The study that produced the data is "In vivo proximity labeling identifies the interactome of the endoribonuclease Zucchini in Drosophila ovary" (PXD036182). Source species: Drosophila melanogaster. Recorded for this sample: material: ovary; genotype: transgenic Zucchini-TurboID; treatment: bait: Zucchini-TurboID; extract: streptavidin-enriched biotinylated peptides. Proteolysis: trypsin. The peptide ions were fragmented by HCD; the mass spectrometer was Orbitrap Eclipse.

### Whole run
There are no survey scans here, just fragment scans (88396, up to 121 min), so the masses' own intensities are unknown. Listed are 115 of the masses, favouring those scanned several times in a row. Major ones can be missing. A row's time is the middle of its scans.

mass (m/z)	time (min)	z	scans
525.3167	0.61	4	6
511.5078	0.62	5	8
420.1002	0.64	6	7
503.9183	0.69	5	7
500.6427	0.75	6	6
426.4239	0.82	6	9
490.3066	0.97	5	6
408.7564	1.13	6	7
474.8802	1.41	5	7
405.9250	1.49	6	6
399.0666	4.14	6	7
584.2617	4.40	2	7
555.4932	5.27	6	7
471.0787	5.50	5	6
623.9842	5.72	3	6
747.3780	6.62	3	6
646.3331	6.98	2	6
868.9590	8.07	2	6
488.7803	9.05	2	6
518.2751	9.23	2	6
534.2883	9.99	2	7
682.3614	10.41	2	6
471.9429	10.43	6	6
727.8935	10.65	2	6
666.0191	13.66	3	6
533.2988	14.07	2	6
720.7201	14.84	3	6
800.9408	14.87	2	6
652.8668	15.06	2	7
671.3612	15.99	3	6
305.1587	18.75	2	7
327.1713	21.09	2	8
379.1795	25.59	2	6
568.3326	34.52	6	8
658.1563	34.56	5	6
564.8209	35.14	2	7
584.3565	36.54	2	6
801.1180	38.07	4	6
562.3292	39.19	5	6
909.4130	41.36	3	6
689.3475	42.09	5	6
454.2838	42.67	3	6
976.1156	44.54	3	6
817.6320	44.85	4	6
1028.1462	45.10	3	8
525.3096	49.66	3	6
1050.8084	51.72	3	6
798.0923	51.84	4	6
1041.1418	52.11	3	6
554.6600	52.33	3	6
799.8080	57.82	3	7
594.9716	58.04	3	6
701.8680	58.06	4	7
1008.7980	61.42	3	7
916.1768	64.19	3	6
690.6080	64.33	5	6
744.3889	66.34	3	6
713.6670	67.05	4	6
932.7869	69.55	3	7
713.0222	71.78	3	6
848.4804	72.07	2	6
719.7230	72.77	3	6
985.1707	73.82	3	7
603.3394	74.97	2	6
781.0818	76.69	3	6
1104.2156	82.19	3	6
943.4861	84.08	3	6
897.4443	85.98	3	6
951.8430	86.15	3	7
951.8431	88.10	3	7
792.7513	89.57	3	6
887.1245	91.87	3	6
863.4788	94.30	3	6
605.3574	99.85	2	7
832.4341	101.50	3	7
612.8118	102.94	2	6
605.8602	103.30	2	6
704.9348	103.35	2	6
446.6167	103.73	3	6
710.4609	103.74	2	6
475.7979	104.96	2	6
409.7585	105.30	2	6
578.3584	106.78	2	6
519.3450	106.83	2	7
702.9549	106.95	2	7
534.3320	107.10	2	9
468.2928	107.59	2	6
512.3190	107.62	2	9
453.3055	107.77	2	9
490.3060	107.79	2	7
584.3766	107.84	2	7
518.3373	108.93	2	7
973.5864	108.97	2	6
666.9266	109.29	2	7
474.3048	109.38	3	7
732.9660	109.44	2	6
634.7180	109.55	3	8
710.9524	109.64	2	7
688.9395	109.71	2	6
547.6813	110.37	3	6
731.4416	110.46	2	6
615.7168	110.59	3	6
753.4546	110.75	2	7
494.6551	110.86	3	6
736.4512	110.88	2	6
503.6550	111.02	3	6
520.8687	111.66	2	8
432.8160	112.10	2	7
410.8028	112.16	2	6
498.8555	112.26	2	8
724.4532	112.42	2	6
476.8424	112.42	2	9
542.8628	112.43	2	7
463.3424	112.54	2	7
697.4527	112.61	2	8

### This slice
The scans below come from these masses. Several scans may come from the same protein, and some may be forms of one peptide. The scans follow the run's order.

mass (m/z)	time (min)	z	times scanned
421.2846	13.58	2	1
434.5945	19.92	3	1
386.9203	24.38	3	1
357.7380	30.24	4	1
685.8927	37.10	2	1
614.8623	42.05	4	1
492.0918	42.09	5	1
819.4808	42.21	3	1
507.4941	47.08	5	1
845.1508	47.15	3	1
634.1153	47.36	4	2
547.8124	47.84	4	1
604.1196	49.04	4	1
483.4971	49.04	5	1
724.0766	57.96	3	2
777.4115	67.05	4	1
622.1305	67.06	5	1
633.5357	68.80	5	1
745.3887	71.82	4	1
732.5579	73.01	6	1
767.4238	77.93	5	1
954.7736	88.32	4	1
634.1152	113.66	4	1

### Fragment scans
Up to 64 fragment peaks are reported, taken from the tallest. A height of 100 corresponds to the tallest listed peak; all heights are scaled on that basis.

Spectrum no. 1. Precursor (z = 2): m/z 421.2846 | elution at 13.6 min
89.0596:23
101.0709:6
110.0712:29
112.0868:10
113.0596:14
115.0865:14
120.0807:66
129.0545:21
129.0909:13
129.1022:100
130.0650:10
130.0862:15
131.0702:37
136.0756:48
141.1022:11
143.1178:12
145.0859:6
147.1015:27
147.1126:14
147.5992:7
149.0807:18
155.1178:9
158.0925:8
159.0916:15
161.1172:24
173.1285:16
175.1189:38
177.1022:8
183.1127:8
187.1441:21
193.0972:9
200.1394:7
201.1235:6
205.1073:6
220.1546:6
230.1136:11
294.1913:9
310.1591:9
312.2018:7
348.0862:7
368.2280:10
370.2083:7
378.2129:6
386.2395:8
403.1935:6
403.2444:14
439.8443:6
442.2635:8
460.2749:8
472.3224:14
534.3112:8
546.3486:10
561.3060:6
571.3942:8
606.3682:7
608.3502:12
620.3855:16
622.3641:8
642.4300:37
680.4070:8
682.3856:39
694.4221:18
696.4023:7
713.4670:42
Interpretation: KAAVIALR (99%)
Source protein: Large ribosomal subunit protein uL30 (RpL7, P32100)
Peak labels: y1 at 175.1189 | y4 at 472.3224 | y5 at 571.3942 | y6 at 642.4300 | y7 at 713.4670 | b2 at 200.1394 | y1-NH3 at 158.0925 | b2-NH3 at 183.1127 | R-NH3 immonium at 112.0868

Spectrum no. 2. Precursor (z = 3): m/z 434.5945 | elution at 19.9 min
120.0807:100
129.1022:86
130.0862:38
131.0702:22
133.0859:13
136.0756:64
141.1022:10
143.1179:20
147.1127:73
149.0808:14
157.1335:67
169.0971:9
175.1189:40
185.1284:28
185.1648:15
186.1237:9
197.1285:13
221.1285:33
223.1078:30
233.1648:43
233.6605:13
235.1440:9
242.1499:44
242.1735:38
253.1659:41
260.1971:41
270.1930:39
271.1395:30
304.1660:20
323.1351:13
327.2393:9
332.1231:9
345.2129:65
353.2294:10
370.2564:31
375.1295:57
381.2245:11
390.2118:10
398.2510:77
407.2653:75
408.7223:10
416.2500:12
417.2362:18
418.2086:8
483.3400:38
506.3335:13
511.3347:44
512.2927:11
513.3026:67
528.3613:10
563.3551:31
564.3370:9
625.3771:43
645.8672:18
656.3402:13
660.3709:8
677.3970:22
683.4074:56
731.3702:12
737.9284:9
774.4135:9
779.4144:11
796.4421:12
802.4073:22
Interpretation: LRQINNGVFIK (99%)
Source protein: Large ribosomal subunit protein uL30 (RpL7, P32100)
Peak labels: y1 at 147.1127 | y2 at 260.1971 | y3 at 407.2653 | y4 at 506.3335 | y5 at 563.3551 | y6 at 677.3970 | b2 at 270.1930 | b3 at 398.2510 | b4 at 511.3347 | b5 at 625.3771 | b7 at 796.4421 | y1-H2O at 129.1022 | y1-NH3 at 130.0862 | y6-NH3 at 660.3709 | y7-NH3 at 774.4135 | b2-NH3 at 253.1659 | b3-NH3 at 381.2245 | b7-NH3 at 779.4144 | b7-NH3++ at 390.2118 | a3 at 370.2564 | a4 at 483.3400 | internal NGV at 271.1395 | internal GVF at 304.1660 | internal NGVF at 418.2086 | internal RQIN at 512.2927 | F immonium at 120.0807

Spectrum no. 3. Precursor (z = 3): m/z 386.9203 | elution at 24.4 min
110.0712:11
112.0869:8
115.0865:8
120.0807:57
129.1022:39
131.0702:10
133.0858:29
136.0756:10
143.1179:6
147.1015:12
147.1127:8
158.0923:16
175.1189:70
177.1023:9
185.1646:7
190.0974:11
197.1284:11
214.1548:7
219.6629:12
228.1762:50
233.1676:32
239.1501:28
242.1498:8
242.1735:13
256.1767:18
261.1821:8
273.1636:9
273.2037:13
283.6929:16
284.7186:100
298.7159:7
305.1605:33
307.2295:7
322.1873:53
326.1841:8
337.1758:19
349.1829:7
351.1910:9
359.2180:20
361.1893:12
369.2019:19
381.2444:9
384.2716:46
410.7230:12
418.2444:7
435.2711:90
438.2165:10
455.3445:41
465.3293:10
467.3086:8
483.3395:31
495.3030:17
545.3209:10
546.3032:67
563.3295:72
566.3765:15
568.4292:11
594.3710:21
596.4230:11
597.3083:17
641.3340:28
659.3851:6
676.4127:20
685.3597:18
Interpretation: VRKVLQLFR (99%)
Source protein: Large ribosomal subunit protein uL30 (RpL7, P32100)
Peak labels: y1 at 175.1189 | y2 at 322.1873 | y3 at 435.2711 | y4 at 563.3295 | y5 at 676.4127 | b2 at 256.1767 | b3 at 384.2716 | b4 at 483.3395 | b4++ at 242.1735 | b5 at 596.4230 | b5++ at 298.7159 | y1-NH3 at 158.0923 | y2-NH3 at 305.1605 | y3-NH3 at 418.2444 | y4-H2O at 545.3209 | y4-NH3 at 546.3032 | y5-NH3 at 659.3851 | b2-NH3 at 239.1501 | b2-NH3++ at 120.0807 | b4-H2O at 465.3293 | b4-H2O++ at 233.1676 | a4 at 455.3445 | a5 at 568.4292 | precursor-NH3+++ at 381.2444 | internal LQ-CO at 214.1548 | internal LQ at 242.1498 | R-NH3 immonium at 112.0869

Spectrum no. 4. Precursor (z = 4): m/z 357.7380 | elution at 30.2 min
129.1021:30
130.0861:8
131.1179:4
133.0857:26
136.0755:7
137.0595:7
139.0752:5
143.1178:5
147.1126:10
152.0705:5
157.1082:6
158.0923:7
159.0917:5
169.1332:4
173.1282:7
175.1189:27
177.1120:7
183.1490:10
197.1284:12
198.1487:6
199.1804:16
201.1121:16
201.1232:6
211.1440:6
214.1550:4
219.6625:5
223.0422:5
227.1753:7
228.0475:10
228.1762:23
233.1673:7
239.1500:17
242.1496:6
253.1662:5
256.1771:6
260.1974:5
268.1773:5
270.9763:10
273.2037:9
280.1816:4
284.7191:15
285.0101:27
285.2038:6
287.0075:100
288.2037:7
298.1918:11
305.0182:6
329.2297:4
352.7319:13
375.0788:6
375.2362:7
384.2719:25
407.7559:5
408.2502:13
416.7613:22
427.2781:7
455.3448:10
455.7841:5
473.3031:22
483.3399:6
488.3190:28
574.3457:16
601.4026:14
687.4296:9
Against scan 3, the neutral mass is about 269.18 Da heavier. The peaks in common include that scan's b2, b3, b4 and y1.
Interpretation: VRKVLQLFRLR (99%)
Source protein: Large ribosomal subunit protein uL30 (RpL7, P32100)
Peak labels: y1 at 175.1189 | y2 at 288.2037 | y5++ at 352.7319 | y6++ at 416.7613 | y7++ at 473.3031 | b2 at 256.1771 | b3 at 384.2719 | b4 at 483.3399 | y1-H2O at 157.1082 | y1-NH3 at 158.0923 | y3-NH3 at 427.2781 | y4-NH3 at 574.3457 | y5-NH3 at 687.4296 | y6-NH3++ at 408.2502 | b2-NH3 at 239.1500 | b4-H2O++ at 233.1673 | a4 at 455.3448

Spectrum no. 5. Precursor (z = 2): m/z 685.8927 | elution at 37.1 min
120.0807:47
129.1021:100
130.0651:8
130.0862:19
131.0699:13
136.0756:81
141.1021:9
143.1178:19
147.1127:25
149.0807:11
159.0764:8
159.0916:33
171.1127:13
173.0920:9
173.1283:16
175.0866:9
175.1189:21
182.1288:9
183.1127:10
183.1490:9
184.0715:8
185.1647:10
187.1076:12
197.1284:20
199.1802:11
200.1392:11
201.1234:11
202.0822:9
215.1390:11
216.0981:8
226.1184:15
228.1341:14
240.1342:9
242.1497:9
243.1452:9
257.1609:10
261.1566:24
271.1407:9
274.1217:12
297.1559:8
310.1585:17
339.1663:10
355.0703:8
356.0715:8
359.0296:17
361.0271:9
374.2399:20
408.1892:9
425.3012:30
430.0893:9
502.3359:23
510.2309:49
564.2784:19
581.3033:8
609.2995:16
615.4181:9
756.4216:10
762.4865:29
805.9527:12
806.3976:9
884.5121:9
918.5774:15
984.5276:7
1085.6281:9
Interpretation: [-17.0265]-QINNGVFIKLNK (99%)
Source protein: Large ribosomal subunit protein uL30 (RpL7, P32100)
Peak labels: y1 at 147.1127 | y2 at 261.1566 | y3 at 374.2399 | y4 at 502.3359 | y5 at 615.4181 | y6 at 762.4865 | y8 at 918.5774 | b3 at 339.1663 | b5 at 510.2309 | b6 at 609.2995 | y1-H2O at 129.1021 | y1-NH3 at 130.0862 | y2-H2O at 243.1452 | a2 at 197.1284 | a6 at 581.3033 | internal NGV at 271.1407 | F immonium at 120.0807

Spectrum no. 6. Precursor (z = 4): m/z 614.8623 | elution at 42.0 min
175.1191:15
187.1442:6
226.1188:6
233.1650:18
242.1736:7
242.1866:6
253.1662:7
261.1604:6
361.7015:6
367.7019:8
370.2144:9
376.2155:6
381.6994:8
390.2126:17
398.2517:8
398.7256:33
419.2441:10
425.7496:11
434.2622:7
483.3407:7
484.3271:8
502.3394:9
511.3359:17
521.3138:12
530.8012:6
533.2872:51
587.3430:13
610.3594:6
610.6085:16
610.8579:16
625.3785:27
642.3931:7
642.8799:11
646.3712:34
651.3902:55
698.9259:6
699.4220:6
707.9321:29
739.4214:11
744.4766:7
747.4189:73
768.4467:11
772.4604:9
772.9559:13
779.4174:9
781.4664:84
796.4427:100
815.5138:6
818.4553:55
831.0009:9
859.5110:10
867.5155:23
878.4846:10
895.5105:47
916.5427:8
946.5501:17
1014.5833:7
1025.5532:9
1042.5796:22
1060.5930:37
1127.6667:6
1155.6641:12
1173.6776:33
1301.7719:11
Against scan 2, this peptide measures about 1154.66 Da heavier. The peaks in common include scan 2's b3, b4, b5 and b7. Shifted by that mass: scan 2's y1 to 1301.7719 (y11 here).
Interpretation: LRQINNGVFIKLNKATINMLR (99%)
Source protein: Large ribosomal subunit protein uL30 (RpL7, P32100)
Peak labels: y1 at 175.1191 | y3 at 419.2441 | y4 at 533.2872 | y5 at 646.3712 | y6 at 747.4189 | y7 at 818.4553 | y8 at 946.5501 | y9 at 1060.5930 | y9++ at 530.8012 | y10 at 1173.6776 | y10++ at 587.3430 | y11 at 1301.7719 | y11++ at 651.3902 | y12++ at 707.9321 | y13++ at 781.4664 | y13+++ at 521.3138 | y14++ at 831.0009 | y15++ at 859.5110 | b3 at 398.2517 | b4 at 511.3359 | b5 at 625.3785 | b6 at 739.4214 | b6++ at 370.2144 | b7 at 796.4427 | b7++ at 398.7256 | b8 at 895.5105 | b9 at 1042.5796 | b10 at 1155.6641 | b12++ at 698.9259 | y11-NH3++ at 642.8799 | y12-NH3++ at 699.4220 | y13-H2O++ at 772.4604 | y13-NH3++ at 772.9559 | b2-NH3 at 253.1662 | b6-NH3++ at 361.7015 | b7-NH3 at 779.4174 | b7-NH3++ at 390.2126 | b8-NH3 at 878.4846 | b9-NH3 at 1025.5532 | a4 at 483.3407 | a7 at 768.4467 | a8 at 867.5155 | a9 at 1014.5833 | a10 at 1127.6667 | precursor-H2O++++ at 610.3594 | precursor-NH3++++ at 610.6085 | internal FI-CO at 233.1650 | internal IK at 242.1866 | internal FI at 261.1604 | internal KLNK at 484.3271 | internal FIKL at 502.3394 | precursor-NH3++++ M+1 at 610.8579

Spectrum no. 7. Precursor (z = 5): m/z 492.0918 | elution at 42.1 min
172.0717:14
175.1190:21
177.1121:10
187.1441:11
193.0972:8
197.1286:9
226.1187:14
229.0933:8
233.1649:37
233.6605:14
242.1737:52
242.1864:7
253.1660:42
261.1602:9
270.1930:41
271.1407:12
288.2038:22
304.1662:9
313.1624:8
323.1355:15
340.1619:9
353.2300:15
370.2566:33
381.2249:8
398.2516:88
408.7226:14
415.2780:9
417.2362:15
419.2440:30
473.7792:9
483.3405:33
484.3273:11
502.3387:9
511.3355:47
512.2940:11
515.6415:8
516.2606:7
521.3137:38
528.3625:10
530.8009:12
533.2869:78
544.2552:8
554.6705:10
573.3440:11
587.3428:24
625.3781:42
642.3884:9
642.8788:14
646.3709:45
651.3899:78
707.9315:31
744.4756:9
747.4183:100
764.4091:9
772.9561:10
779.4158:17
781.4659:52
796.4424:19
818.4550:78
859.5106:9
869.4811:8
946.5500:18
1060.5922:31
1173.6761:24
Same neutral mass as scan 6, in a different charge state and at about the same time. Shared peaks include scan 6's y9++, y10, y10++, y11++, y12++, y13++, y13+++ and y15++.
Interpretation: LRQINNGVFIKLNKATINMLR (99%)
Source protein: Large ribosomal subunit protein uL30 (RpL7, P32100)
Peak labels: y1 at 175.1190 | y2 at 288.2038 | y3 at 419.2440 | y4 at 533.2869 | y5 at 646.3709 | y6 at 747.4183 | y7 at 818.4550 | y8 at 946.5500 | y8++ at 473.7792 | y9 at 1060.5922 | y9++ at 530.8009 | y10 at 1173.6761 | y10++ at 587.3428 | y11++ at 651.3899 | y12++ at 707.9315 | y13++ at 781.4659 | y13+++ at 521.3137 | y15++ at 859.5106 | y15+++ at 573.3440 | b2 at 270.1930 | b3 at 398.2516 | b4 at 511.3355 | b5 at 625.3781 | b7 at 796.4424 | b11++ at 642.3884 | y4-NH3 at 516.2606 | y11-NH3++ at 642.8788 | y13-NH3++ at 772.9561 | b2-NH3 at 253.1660 | b3-NH3 at 381.2249 | b7-NH3 at 779.4158 | a3 at 370.2566 | a4 at 483.3405 | internal NG at 172.0717 | internal NN at 229.0933 | internal FI-CO at 233.1649 | internal IK at 242.1864 | internal FI at 261.1602 | internal NGV at 271.1407 | internal GVF at 304.1662 | internal KLNK at 484.3273 | internal FIKL at 502.3387 | internal RQIN at 512.2940

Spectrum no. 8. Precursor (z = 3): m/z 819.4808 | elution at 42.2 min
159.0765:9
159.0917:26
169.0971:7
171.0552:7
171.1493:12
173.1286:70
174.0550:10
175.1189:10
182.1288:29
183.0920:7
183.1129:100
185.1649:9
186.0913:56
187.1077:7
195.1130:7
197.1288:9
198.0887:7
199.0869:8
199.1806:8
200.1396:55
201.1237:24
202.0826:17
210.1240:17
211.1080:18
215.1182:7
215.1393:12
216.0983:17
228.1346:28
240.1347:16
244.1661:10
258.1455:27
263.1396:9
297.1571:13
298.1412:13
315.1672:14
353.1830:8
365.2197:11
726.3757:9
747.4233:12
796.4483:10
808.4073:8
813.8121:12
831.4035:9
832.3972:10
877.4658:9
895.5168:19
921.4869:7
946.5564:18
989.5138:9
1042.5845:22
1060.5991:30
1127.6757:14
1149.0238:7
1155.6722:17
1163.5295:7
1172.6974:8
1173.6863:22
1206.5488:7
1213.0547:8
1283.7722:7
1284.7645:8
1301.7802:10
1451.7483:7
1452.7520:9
Same neutral mass as scan 6, in a different charge state and at about the same time. Shared peaks include scan 6's b9, b10, y1, y6, y8, y9, y10 and y11.
Interpretation: LRQINNGVFIKLNKATINMLR (99%)
Source protein: Large ribosomal subunit protein uL30 (RpL7, P32100)
Peak labels: y1 at 175.1189 | y3++ at 210.1240 | y6 at 747.4233 | y8 at 946.5564 | y9 at 1060.5991 | y10 at 1173.6863 | y11 at 1301.7802 | b7 at 796.4483 | b8 at 895.5168 | b9 at 1042.5845 | b10 at 1155.6722 | b11 at 1283.7722 | y11-NH3 at 1284.7645 | a10 at 1127.6757 | precursor-NH3+++ at 813.8121

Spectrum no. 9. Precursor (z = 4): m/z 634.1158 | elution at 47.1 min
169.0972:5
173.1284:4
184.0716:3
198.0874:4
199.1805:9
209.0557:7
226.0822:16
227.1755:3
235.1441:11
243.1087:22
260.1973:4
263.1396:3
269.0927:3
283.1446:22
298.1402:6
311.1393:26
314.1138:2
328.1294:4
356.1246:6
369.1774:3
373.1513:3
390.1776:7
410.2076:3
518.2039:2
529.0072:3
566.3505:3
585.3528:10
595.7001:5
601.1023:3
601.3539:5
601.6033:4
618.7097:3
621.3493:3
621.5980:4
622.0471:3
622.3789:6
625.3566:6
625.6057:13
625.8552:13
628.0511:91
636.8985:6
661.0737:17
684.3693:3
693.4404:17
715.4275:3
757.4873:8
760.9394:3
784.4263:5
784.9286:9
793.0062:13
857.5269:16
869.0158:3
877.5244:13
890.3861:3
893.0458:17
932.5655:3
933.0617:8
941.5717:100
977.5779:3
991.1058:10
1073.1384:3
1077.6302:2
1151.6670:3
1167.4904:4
Interpretation: NQFYVPAEAKLAFVVRIRGINK (90%)
Source protein: Large ribosomal subunit protein uL30 (RpL7, P32100)
Peak labels: y11++ at 636.8985 | y12++ at 693.4404 | y13++ at 757.4873 | y14++ at 793.0062 | y14+++ at 529.0072 | y15++ at 857.5269 | y16++ at 893.0458 | y16+++ at 595.7001 | y17++ at 941.5717 | y17+++ at 628.0511 | y18++ at 991.1058 | y18+++ at 661.0737 | y19+++ at 715.4275 | b2 at 243.1087 | b3 at 390.1776 | y17-H2O++ at 932.5655 | y17-NH3++ at 933.0617 | b2-NH3 at 226.0822 | b3-NH3 at 373.1513 | internal PA at 169.0972 | internal YV-CO at 235.1441 | internal YV at 263.1396 | internal FY-CO at 283.1446 | internal PAE at 298.1402 | internal FY at 311.1393 | internal PAEA at 369.1774 | internal FYV at 410.2076

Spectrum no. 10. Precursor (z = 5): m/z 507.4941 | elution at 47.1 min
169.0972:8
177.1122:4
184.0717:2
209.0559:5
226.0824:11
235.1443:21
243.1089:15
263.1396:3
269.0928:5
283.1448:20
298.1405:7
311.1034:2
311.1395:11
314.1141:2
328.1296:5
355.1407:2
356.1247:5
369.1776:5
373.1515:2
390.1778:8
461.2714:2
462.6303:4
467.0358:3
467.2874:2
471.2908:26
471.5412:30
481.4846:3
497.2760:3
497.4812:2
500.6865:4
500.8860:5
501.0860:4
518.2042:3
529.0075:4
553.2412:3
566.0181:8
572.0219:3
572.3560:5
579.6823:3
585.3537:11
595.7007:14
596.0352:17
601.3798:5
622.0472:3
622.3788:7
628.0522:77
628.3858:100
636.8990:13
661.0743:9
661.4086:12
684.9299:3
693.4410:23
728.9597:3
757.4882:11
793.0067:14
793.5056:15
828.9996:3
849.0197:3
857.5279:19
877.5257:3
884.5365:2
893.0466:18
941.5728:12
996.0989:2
The same neutral mass as scan 9, at another charge and at about the same time. Shared peaks include scan 9's y14++, y14+++, y15++, y16++, y16+++, y17++, y17+++ and y18+++.
Interpretation: NQFYVPAEAKLAFVVRIRGINK (99%)
Source protein: Large ribosomal subunit protein uL30 (RpL7, P32100)
Peak labels: y10++ at 601.3798 | y11++ at 636.8990 | y12++ at 693.4410 | y12+++ at 462.6303 | y13++ at 757.4882 | y14++ at 793.0067 | y14+++ at 529.0075 | y15++ at 857.5279 | y15+++ at 572.0219 | y16++ at 893.0466 | y16+++ at 595.7007 | y17++ at 941.5728 | y17+++ at 628.0522 | y18+++ at 661.0743 | b2 at 243.1089 | b3 at 390.1778 | b4 at 553.2412 | y11-NH3++ at 628.3858 | y12-NH3++ at 684.9299 | y15-NH3++ at 849.0197 | y16-NH3++ at 884.5365 | b2-NH3 at 226.0824 | b3-NH3 at 373.1515 | internal PA at 169.0972 | internal YV-CO at 235.1443 | internal YV at 263.1396 | internal FY-CO at 283.1448 | internal PAE at 298.1405 | internal FY at 311.1395 | internal PAEA at 369.1776 | internal PAEAK at 497.2760 | y15+++ M+1 at 572.3560 | y16+++ M+1 at 596.0352 | y18+++ M+1 at 661.4086 | y14++ M+1 at 793.5056

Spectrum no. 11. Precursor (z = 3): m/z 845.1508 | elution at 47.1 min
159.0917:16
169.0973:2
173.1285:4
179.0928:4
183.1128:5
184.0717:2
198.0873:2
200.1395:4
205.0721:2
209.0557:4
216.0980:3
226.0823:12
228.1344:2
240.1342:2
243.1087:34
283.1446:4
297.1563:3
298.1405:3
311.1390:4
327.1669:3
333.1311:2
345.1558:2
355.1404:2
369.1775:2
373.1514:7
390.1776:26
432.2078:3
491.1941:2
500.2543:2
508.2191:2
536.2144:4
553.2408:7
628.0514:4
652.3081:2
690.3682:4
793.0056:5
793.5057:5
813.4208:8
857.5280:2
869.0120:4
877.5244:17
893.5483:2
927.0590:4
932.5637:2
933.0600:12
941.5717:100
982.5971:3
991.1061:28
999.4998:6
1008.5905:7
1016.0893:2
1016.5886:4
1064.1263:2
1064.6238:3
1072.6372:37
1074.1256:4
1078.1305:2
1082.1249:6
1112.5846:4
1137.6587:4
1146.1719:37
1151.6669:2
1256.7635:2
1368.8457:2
The same neutral mass as scan 9, at another charge and at about the same time. The peaks in common include that scan's b2, b3, y14++, y15++, y17++ and y18++.
Interpretation: NQFYVPAEAKLAFVVRIRGINK (90%)
Source protein: Large ribosomal subunit protein uL30 (RpL7, P32100)
Peak labels: y14++ at 793.0056 | y15++ at 857.5280 | y17++ at 941.5717 | y18++ at 991.1061 | y19++ at 1072.6372 | y20++ at 1146.1719 | b2 at 243.1087 | b3 at 390.1776 | b4 at 553.2408 | b5 at 652.3081 | y12-NH3 at 1368.8457 | y17-H2O++ at 932.5637 | y17-NH3++ at 933.0600 | y18-NH3++ at 982.5971 | y19-NH3++ at 1064.1263 | y20-NH3++ at 1137.6587 | b2-NH3 at 226.0823 | b3-NH3 at 373.1514 | b4-NH3 at 536.2144 | internal PA at 169.0973 | internal AK at 200.1395 | internal IN at 228.1344 | internal FY-CO at 283.1446 | internal PAE at 298.1405 | internal FY at 311.1390 | internal PAEA at 369.1775 | y14++ M+1 at 793.5057 | y19-NH3++ M+1 at 1064.6238

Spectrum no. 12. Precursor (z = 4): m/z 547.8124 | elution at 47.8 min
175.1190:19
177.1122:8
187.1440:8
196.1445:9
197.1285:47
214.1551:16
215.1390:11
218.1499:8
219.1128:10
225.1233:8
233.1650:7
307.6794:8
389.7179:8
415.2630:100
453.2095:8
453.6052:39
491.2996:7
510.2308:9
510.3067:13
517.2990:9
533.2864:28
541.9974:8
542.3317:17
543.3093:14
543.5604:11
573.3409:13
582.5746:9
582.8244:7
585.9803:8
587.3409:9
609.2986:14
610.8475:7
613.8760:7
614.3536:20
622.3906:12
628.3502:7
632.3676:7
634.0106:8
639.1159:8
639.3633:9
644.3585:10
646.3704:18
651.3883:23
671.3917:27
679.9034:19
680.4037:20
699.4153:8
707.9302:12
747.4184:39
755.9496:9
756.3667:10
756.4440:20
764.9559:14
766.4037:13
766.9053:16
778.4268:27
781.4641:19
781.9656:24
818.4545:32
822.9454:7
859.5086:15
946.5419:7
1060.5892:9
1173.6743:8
Against scan 6, this peptide measures about 268.20 Da lighter. Recurring here: scan 6's y8, y9, y10, y10++, y11++, y12++, y13++ and y15++.
Interpretation: QINN[+0.9840]GVFIKLNKATINMLR (65%); or QIN[+0.9840]NGVFIKLNKATINMLR (10%); or Q[+0.9840]INNGVFIKLNKATINMLR (10%)
Source protein: Large ribosomal subunit protein uL30 (RpL7, P32100)
Peak labels, taking the likeliest candidate: y1 at 175.1190 | y4 at 533.2864 | y5 at 646.3704 | y6 at 747.4184 | y7 at 818.4545 | y8 at 946.5419 | y9 at 1060.5892 | y10 at 1173.6743 | y10++ at 587.3409 | y11++ at 651.3883 | y12++ at 707.9302 | y13++ at 781.4641 | y15++ at 859.5086 | y15+++ at 573.3409 | y12-NH3++ at 699.4153 | b2-NH3 at 225.1233 | b4-H2O at 453.2095 | b5-H2O at 510.2308 | b6-H2O at 609.2986 | b7-H2O at 756.3667 | a2 at 214.1551 | precursor-H2O++++ at 543.3093 | precursor-H2O++++ M+1 at 543.5604 | y13++ M+1 at 781.9656

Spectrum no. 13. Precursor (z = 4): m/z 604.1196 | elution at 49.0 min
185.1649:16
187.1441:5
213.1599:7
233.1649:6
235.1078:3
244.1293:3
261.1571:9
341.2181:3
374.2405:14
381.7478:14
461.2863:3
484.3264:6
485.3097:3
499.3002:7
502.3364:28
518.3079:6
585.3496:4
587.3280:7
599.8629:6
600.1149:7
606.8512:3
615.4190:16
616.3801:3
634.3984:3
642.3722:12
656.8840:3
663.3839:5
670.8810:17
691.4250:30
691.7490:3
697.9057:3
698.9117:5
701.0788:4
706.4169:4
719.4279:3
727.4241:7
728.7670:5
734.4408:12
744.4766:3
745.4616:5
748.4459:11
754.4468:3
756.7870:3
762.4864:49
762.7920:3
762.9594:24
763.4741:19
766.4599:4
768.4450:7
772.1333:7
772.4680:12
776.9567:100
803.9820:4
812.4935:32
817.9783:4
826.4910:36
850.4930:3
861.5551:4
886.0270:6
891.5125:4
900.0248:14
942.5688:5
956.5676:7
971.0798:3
Against scan 5, this peptide measures about 1042.68 Da heavier. Recurring here: that scan's y2, y3, y4, y5 and y6.
Interpretation: VLQLFRLRQINNGVFIKLNK (99%)
Source protein: Large ribosomal subunit protein uL30 (RpL7, P32100)
Peak labels: y2 at 261.1571 | y3 at 374.2405 | y4 at 502.3364 | y5 at 615.4190 | y6 at 762.4864 | y6++ at 381.7478 | y7 at 861.5551 | y17+++ at 691.7490 | y18+++ at 734.4408 | y19+++ at 772.1333 | b2 at 213.1599 | b3 at 341.2181 | b10++ at 634.3984 | b11++ at 691.4250 | b11+++ at 461.2863 | b12++ at 748.4459 | b12+++ at 499.3002 | b13++ at 776.9567 | b13+++ at 518.3079 | b14++ at 826.4910 | b15++ at 900.0248 | b16++ at 956.5676 | y2-NH3 at 244.1293 | y4-H2O at 484.3264 | y4-NH3 at 485.3097 | y6-NH3 at 745.4616 | b13-NH3++ at 768.4450 | b14-NH3++ at 817.9783 | b15-NH3++ at 891.5125 | a2 at 185.1649 | precursor-NH3++++ at 599.8629 | precursor-NH3++++ M+1 at 600.1149 | y19+++ M+1 at 772.4680

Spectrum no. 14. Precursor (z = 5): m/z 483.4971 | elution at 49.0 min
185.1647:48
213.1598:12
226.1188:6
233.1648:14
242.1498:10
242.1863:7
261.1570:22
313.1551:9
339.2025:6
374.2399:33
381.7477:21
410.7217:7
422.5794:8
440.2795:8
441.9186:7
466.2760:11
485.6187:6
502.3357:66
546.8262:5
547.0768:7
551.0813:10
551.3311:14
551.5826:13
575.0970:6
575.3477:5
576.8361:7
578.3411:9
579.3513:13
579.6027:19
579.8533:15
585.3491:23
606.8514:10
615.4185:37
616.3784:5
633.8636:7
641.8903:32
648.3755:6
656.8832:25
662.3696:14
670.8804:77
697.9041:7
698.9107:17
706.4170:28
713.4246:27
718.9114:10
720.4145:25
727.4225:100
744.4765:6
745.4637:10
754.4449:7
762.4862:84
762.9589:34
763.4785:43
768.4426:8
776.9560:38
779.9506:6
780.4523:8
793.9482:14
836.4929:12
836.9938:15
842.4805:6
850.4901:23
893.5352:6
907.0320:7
The same neutral mass as scan 13, in a different charge state and at about the same time. The peaks in common include scan 13's b2, b13++, y2, y3, y4, y5, y6 and y6++.
Interpretation: VLQLFRLRQINNGVFIKLNK (90%)
Source protein: Large ribosomal subunit protein uL30 (RpL7, P32100)
Peak labels: y2 at 261.1570 | y3 at 374.2399 | y4 at 502.3357 | y5 at 615.4185 | y6 at 762.4862 | y6++ at 381.7477 | b2 at 213.1598 | b13++ at 776.9560 | b14+++ at 551.3311 | y6-NH3 at 745.4637 | b13-NH3++ at 768.4426 | a2 at 185.1647

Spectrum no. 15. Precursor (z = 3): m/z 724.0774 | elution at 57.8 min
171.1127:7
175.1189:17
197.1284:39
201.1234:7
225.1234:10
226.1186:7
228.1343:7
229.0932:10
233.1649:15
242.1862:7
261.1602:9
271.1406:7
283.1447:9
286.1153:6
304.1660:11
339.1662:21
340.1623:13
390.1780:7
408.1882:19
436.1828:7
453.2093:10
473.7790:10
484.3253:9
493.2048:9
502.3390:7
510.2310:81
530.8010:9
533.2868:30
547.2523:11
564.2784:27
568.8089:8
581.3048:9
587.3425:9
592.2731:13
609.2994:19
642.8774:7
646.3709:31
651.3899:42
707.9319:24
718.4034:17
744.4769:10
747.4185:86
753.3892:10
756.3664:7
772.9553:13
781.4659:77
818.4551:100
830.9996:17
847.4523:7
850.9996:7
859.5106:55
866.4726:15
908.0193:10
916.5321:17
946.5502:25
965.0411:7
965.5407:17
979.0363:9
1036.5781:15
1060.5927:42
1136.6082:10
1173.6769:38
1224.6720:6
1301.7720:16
Against scan 5, this peptide measures about 799.44 Da heavier. The peaks in common include scan 5's b3, b5 and b6. Shifted by that mass: that scan's y1 to 946.5502 (y8 here), y2 to 1060.5927 (y9 here), y3 to 1173.6769 (y10 here), y4 to 1301.7720 (y11 here).
Interpretation: [-17.0265]-QINNGVFIKLNKATINMLR (99%)
Source protein: Large ribosomal subunit protein uL30 (RpL7, P32100)
Peak labels: y1 at 175.1189 | y4 at 533.2868 | y5 at 646.3709 | y6 at 747.4185 | y7 at 818.4551 | y8 at 946.5502 | y8++ at 473.7790 | y9 at 1060.5927 | y9++ at 530.8010 | y10 at 1173.6769 | y10++ at 587.3425 | y11 at 1301.7720 | y11++ at 651.3899 | y12++ at 707.9319 | y13++ at 781.4659 | y14++ at 830.9996 | y15++ at 859.5106 | y16++ at 916.5321 | b2 at 225.1234 | b3 at 339.1662 | b4 at 453.2093 | b5 at 510.2310 | b6 at 609.2994 | b7 at 756.3664 | b11 at 1224.6720 | y11-NH3++ at 642.8774 | y13-NH3++ at 772.9553 | y15-NH3++ at 850.9996 | y16-NH3++ at 908.0193 | y17-NH3++ at 965.0411 | b4-NH3 at 436.1828 | b5-NH3 at 493.2048 | b6-NH3 at 592.2731 | a2 at 197.1284 | a6 at 581.3048 | precursor-NH3+++ at 718.4034 | internal IN at 228.1343 | internal NN at 229.0932 | internal FI-CO at 233.1649 | internal IK at 242.1862 | internal FI at 261.1602 | internal NGV at 271.1406 | internal NNG at 286.1153 | internal GVF at 304.1660 | internal KLNK at 484.3253 | internal FIKL at 502.3390

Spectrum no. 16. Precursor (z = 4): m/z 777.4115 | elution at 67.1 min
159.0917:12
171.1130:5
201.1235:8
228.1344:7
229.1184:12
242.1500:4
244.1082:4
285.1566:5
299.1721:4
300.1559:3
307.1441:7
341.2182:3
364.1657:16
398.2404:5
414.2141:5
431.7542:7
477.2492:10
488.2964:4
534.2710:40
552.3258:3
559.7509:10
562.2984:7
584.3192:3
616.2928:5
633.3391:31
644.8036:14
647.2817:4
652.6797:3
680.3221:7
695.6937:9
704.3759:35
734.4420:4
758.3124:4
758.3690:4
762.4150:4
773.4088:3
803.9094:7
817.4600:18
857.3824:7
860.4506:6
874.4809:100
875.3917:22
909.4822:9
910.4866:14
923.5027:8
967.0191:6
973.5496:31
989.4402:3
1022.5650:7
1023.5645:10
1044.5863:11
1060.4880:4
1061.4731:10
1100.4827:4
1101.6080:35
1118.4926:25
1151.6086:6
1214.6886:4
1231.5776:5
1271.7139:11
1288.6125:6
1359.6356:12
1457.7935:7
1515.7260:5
Interpretation: KLRQAHQIQC[+57.0215]VEDLVHEIFTVGPNFK (90%)
Source protein: Large ribosomal subunit protein uL30 (RpL7, P32100)
Peak labels: y5 at 562.2984 | y7 at 762.4150 | y8 at 909.4822 | y9 at 1022.5650 | y10 at 1151.6086 | b6 at 734.4420 | b7++ at 431.7542 | b8++ at 488.2964 | b9++ at 552.3258 | b13++ at 803.9094 | b14++ at 860.4506 | b16+++ at 652.6797 | b17+++ at 695.6937
Apparently also in the isolation window: VEAGSTC[+57.0215]AVWGLGAVGLAVGLGC[+57.0215]K, 3+, precursor 778.06. Ions: b2 at 229.1184 | b3 at 300.1559 | y2 at 307.1441 | y3 at 364.1657 | y4 at 477.2492 | y5 at 534.2710 | y6 at 633.3391 | y7 at 704.3759 | y8 at 817.4600 | y9 at 874.4809 | b9 at 875.3917 | y10 at 973.5496 | y11 at 1044.5863 | b10 at 1061.4731 | y12 at 1101.6080 | b11 at 1118.4926 | y13 at 1214.6886 | b12 at 1231.5776 | y14 at 1271.7139 | b14 at 1359.6356 | y15 at 1457.7935 | b16 at 1515.7260

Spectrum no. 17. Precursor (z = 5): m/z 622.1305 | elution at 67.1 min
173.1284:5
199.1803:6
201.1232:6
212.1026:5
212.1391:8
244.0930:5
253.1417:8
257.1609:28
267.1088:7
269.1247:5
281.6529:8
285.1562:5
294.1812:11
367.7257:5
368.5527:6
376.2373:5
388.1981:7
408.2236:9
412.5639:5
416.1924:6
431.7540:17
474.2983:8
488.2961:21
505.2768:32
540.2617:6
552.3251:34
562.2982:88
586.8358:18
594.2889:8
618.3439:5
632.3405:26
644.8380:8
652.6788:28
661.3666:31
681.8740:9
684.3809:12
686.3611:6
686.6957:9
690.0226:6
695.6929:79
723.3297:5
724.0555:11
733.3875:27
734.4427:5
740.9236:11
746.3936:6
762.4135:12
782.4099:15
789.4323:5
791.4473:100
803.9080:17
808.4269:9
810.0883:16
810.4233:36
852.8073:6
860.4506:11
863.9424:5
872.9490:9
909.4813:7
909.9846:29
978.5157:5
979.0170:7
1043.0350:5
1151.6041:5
Same neutral mass as scan 16, in a different charge state and at about the same time. Shared peaks include that scan's b13++, b14++, b16+++, b17+++, y5, y7, y8 and y10.
Interpretation: KLRQAHQIQC[+57.0215]VEDLVHEIFTVGPNFK (99%)
Source protein: Large ribosomal subunit protein uL30 (RpL7, P32100)
Peak labels: y2 at 294.1812 | y3 at 408.2236 | y4 at 505.2768 | y4++ at 253.1417 | y5 at 562.2982 | y5++ at 281.6529 | y6 at 661.3666 | y7 at 762.4135 | y8 at 909.4813 | y10 at 1151.6041 | y11++ at 644.8380 | y14++ at 808.4269 | y15++ at 872.9490 | b6 at 734.4427 | b6++ at 367.7257 | b7++ at 431.7540 | b8++ at 488.2961 | b9++ at 552.3251 | b9+++ at 368.5527 | b10++ at 632.3405 | b11++ at 681.8740 | b12++ at 746.3936 | b13++ at 803.9080 | b14++ at 860.4506 | b15++ at 909.9846 | b16++ at 978.5157 | b16+++ at 652.6788 | b17++ at 1043.0350 | b17+++ at 695.6929 | b18+++ at 733.3875 | b19+++ at 782.4099 | y15-H2O++ at 863.9424 | internal TV-CO at 173.1284 | internal TV at 201.1232 | internal PN at 212.1026 | internal HE at 267.1088 | internal GPN at 269.1247 | internal GPNF at 416.1924 | b16++ M+1 at 979.0170

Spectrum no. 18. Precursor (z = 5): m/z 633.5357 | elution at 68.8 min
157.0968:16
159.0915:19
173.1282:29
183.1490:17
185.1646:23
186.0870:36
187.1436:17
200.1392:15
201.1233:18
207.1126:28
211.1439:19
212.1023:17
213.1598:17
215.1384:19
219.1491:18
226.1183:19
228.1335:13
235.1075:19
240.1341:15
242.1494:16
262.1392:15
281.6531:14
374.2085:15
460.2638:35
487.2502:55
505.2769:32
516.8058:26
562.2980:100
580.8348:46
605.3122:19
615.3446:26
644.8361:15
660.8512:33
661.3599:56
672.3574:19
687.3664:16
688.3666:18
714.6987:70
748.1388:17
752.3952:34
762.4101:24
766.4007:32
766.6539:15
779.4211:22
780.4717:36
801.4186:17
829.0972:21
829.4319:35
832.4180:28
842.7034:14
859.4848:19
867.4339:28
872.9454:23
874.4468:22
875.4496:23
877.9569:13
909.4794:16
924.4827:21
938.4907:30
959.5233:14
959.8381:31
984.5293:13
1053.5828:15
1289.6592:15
Interpretation: K[+57.0215]LRQAHQIQC[+57.0215]VEDLVHEIFTVGPNFK (30%); or KLRQAH[+57.0215]QIQC[+57.0215]VEDLVHEIFTVGPNFK (20%); or [+57.0215]-KLRQAHQIQC[+57.0215]VEDLVHEIFTVGPNFK (15%); or anything else (35%)
Source protein: Large ribosomal subunit protein uL30 (RpL7, P32100), if the peptide is right
Peak labels, taking the likeliest candidate: y4 at 505.2769 | y5 at 562.2980 | y5++ at 281.6531 | y6 at 661.3599 | y7 at 762.4101 | y8 at 909.4794 | y11++ at 644.8361 | y15++ at 872.9454 | b7++ at 460.2638 | b8++ at 516.8058 | b9++ at 580.8348 | b10++ at 660.8512 | b13++ at 832.4180 | b15++ at 938.4907 | b17+++ at 714.6987 | b18+++ at 752.3952 | b19+++ at 801.4186 | b3-H2O++ at 219.1491 | b12-NH3++ at 766.4007 | internal VG at 157.0968 | internal TV-CO at 173.1282 | internal LV-CO at 185.1646 | internal TV at 201.1233 | internal PN at 212.1023 | internal LV at 213.1598 | internal QI at 242.1494

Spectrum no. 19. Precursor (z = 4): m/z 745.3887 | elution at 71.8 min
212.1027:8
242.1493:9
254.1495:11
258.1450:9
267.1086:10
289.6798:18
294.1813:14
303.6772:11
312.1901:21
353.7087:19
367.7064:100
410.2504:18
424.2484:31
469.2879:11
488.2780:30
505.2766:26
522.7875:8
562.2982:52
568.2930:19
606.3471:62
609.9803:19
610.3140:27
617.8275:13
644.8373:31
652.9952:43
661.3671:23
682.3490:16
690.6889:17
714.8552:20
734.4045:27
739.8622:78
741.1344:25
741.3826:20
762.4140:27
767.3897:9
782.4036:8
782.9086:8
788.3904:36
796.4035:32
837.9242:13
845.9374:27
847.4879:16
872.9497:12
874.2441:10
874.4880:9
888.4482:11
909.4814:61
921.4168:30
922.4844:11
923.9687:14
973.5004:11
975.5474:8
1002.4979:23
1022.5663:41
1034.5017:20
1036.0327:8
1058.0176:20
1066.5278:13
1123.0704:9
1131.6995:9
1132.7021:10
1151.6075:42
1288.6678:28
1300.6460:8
Relative to scan 17, the neutral mass is about 128.09 Da lighter. Shared peaks include scan 17's y4, y5, y6, y7, y8, y10, y11++ and y15++. Moved by the same mass, divided by the ion's charge: scan 17's b6 to 606.3471 (b5 here), b6++ to 303.6772 (b5++ here), b7++ to 367.7064 (b6++ here), b8++ to 424.2484 (b7++ here), b9++ to 488.2780 (b8++ here).
Interpretation: LRQAHQIQC[+57.0215]VEDLVHEIFTVGPNFK (99%)
Source protein: Large ribosomal subunit protein uL30 (RpL7, P32100)
Peak labels: y2 at 294.1813 | y4 at 505.2766 | y5 at 562.2982 | y6 at 661.3671 | y7 at 762.4140 | y8 at 909.4814 | y9 at 1022.5663 | y10 at 1151.6075 | y11 at 1288.6678 | y11++ at 644.8373 | y15++ at 872.9497 | y16++ at 922.4844 | y17++ at 1002.4979 | y18++ at 1066.5278 | y19++ at 1123.0704 | b4 at 469.2879 | b5 at 606.3471 | b5++ at 303.6772 | b6 at 734.4045 | b6++ at 367.7064 | b7 at 847.4879 | b7++ at 424.2484 | b8 at 975.5474 | b8++ at 488.2780 | b9++ at 568.2930 | b10++ at 617.8275 | b11++ at 682.3490 | b12++ at 739.8622 | b13++ at 796.4035 | b14++ at 845.9374 | b15+++ at 609.9803 | b16+++ at 652.9952 | b17+++ at 690.6889 | y18-NH3++ at 1058.0176 | precursor-NH3++++ at 741.1344 | internal PN at 212.1027 | internal QI at 242.1493 | internal VGP at 254.1495 | internal TVG at 258.1450 | internal HE at 267.1086 | b15+++ M+1 at 610.3140 | precursor-NH3++++ M+1 at 741.3826

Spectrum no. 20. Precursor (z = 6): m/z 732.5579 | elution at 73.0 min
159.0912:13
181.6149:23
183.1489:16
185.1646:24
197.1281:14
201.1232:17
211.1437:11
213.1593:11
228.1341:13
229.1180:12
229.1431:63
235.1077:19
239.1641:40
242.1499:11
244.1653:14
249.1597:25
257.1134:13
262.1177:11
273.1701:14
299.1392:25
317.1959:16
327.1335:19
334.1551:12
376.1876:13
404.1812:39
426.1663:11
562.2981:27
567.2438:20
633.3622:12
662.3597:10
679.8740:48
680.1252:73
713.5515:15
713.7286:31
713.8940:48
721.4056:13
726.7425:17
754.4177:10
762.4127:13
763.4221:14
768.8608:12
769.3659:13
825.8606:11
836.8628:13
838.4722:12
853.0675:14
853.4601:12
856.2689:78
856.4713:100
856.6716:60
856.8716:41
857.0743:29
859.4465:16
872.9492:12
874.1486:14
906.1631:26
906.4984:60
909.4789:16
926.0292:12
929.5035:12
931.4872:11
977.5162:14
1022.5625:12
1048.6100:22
Compared with scan 16, this peptide measures about 1283.69 Da heavier. Recurring here: scan 16's y5, y7, y8 and y9.
Interpretation: VPITDNFVIERKLRQAHQIQC[+57.0215]VEDLVHEIFTVGPNFK (60%); or anything else (40%)
Source protein: Large ribosomal subunit protein uL30 (RpL7, P32100), if the peptide is right
Peak labels: y5 at 562.2981 | y7 at 762.4127 | y8 at 909.4789 | y9 at 1022.5625 | y15++ at 872.9492 | b2 at 197.1281

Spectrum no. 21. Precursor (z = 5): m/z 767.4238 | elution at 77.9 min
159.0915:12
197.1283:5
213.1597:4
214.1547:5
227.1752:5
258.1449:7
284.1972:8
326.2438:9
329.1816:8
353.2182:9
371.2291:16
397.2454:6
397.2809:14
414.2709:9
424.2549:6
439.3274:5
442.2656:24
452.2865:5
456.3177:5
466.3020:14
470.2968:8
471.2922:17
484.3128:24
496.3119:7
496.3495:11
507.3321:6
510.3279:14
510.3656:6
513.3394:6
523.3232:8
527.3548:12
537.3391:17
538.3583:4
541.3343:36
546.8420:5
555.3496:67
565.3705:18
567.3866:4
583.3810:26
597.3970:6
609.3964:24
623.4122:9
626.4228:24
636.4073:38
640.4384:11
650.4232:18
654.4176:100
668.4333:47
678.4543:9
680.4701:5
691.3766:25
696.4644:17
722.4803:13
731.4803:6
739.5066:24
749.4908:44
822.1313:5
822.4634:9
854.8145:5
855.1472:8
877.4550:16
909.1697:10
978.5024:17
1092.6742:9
Interpretation: QINNGVFIKLNKATINMLRIAEPYITWGYPNLK (60%); or anything else (40%)
Source protein: Large ribosomal subunit protein uL30 (RpL7, P32100), if the peptide is right
Peak labels: y4 at 471.2922 | y6 at 691.3766 | y7 at 877.4550 | y8 at 978.5024 | a2 at 214.1547 | W immonium at 159.0915
Apparently also in the isolation window: LLSGVTIAQGGVLPNIQAVLLPK, 3+, precursor 767.80. Ions: b2 at 227.1752 | b4 at 371.2291 | b5 at 470.2968 | y6 at 640.4384 | y10 at 1092.6742

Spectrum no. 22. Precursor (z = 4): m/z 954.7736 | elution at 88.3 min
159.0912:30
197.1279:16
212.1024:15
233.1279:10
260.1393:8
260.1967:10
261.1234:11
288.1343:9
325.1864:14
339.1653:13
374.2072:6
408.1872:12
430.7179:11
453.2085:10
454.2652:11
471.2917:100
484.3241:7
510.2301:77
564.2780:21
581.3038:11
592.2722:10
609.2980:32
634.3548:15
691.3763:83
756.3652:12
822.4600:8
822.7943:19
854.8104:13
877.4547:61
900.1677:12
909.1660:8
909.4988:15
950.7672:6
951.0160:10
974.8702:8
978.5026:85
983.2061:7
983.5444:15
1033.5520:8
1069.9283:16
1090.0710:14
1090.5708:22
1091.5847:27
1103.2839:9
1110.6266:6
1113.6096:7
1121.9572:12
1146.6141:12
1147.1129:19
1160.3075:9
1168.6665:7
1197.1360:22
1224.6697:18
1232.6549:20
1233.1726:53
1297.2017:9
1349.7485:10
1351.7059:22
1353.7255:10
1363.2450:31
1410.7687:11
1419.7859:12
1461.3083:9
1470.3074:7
Relative to scan 15, the neutral mass is about 1645.85 Da heavier. Shared peaks include scan 15's b3, b4, b5, b6, b7 and b11. Shifted by that mass, divided by the ion's charge: scan 15's y9++ to 1353.7255 (y23++ here).
Interpretation: [-17.0265]-QINNGVFIKLNKATINMLRIAEPYITWGYPNLK (99%)
Source protein: Large ribosomal subunit protein uL30 (RpL7, P32100)
Peak labels: y2 at 260.1967 | y4 at 471.2917 | y5 at 634.3548 | y6 at 691.3763 | y7 at 877.4547 | y8 at 978.5026 | y9 at 1091.5847 | y11 at 1351.7059 | y18++ at 1090.0710 | y19++ at 1146.6141 | y20++ at 1197.1360 | y21++ at 1232.6549 | y23++ at 1353.7255 | y25+++ at 983.2061 | y27+++ at 1069.9283 | y29+++ at 1121.9572 | b3 at 339.1653 | b4 at 453.2085 | b5 at 510.2301 | b6 at 609.2980 | b7 at 756.3652 | b10 at 1110.6266 | b11 at 1224.6697 | b21++ at 1168.6665 | b22+++ at 822.4600 | b23+++ at 854.8104 | b24++ at 1363.2450 | b24+++ at 909.1660 | b25++ at 1419.7859 | b26++ at 1470.3074 | y4-NH3 at 454.2652 | y7-NH3++ at 430.7179 | b6-NH3 at 592.2722 | b25-H2O++ at 1410.7687 | b26-H2O++ at 1461.3083 | a2 at 197.1279 | a6 at 581.3038 | internal PN at 212.1024 | internal PY-CO at 233.1279 | internal TW-CO at 260.1393 | internal PY at 261.1234 | internal TW at 288.1343 | internal PNL at 325.1864 | internal PYI at 374.2072 | internal KLNK at 484.3241 | internal YITW at 564.2780 | W immonium at 159.0912 | b22+++ M+1 at 822.7943 | b24+++ M+1 at 909.4988 | y25+++ M+1 at 983.5444 | y18++ M+1 at 1090.5708 | y19++ M+1 at 1147.1129

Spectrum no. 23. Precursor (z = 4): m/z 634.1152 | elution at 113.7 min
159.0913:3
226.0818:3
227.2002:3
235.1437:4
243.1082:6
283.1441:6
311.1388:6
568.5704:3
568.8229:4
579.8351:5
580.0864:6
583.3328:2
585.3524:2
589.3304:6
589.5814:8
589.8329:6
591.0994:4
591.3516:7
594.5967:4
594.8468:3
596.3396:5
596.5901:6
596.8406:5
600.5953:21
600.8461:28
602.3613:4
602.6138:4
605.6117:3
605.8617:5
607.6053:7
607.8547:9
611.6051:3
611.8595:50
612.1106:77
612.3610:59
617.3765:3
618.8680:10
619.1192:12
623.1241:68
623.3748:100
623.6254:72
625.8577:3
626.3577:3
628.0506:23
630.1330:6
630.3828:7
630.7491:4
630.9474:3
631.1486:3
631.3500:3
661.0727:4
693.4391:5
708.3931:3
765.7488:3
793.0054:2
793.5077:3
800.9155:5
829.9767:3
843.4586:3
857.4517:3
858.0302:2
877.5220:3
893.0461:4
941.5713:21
The same neutral mass as scan 11, at another charge, but 67 min later. Recurring here: that scan's b2, y14++ and y17++.
Interpretation: NQFYVPAEAKLAFVVRIRGINK (90%)
Source protein: Large ribosomal subunit protein uL30 (RpL7, P32100)
Peak labels: y12++ at 693.4391 | y14++ at 793.0054 | y16++ at 893.0461 | y17++ at 941.5713 | y17+++ at 628.0506 | y18+++ at 661.0727 | b2 at 243.1082 | b2-NH3 at 226.0818 | y14++ M+1 at 793.5077

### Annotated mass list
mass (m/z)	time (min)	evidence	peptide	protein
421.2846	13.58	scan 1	KAAVIALR	RpL7
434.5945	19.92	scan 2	LRQINNGVFIK	RpL7
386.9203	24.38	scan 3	VRKVLQLFR	RpL7
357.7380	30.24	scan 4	VRKVLQLFRLR	RpL7
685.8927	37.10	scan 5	[-17.0265]-QINNGVFIKLNK	RpL7
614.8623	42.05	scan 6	LRQINNGVFIKLNKATINMLR	RpL7
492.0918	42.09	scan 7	LRQINNGVFIKLNKATINMLR	RpL7
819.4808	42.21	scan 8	LRQINNGVFIKLNKATINMLR	RpL7
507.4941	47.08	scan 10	NQFYVPAEAKLAFVVRIRGINK	RpL7
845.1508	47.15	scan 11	NQFYVPAEAKLAFVVRIRGINK	RpL7
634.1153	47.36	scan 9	NQFYVPAEAKLAFVVRIRGINK	RpL7
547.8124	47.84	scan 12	QINN[+0.9840]GVFIKLNKATINMLR (uncertain)	RpL7
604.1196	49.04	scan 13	VLQLFRLRQINNGVFIKLNK	RpL7
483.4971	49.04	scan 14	VLQLFRLRQINNGVFIKLNK	RpL7
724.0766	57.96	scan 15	[-17.0265]-QINNGVFIKLNKATINMLR	RpL7
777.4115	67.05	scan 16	KLRQAHQIQC[+57.0215]VEDLVHEIFTVGPNFK	RpL7
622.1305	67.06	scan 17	KLRQAHQIQC[+57.0215]VEDLVHEIFTVGPNFK	RpL7
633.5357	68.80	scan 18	K[+57.0215]LRQAHQIQC[+57.0215]VEDLVHEIFTVGPNFK (only a guess)	RpL7, if the peptide is right
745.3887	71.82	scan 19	LRQAHQIQC[+57.0215]VEDLVHEIFTVGPNFK	RpL7
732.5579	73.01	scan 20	VPITDNFVIERKLRQAHQIQC[+57.0215]VEDLVHEIFTVGPNFK (uncertain)	RpL7, if the peptide is right
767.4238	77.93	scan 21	QINNGVFIKLNKATINMLRIAEPYITWGYPNLK (uncertain)	RpL7, if the peptide is right
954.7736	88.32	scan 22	[-17.0265]-QINNGVFIKLNKATINMLRIAEPYITWGYPNLK	RpL7
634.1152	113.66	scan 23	NQFYVPAEAKLAFVVRIRGINK	RpL7

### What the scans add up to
- Scans 1, 2, 3, 4, 5, 6, 7, 8, 9, 10, 11, 12, 13, 14, 15, 16, 17, 19, 22 and 23: 12 peptides of Large ribosomal subunit protein uL30 (RpL7, P32100). These scans cover residues 42-49, 82-103, 108-151 and 181-206 of its 252 residues. Scans 18, 20 and 21 may belong here too.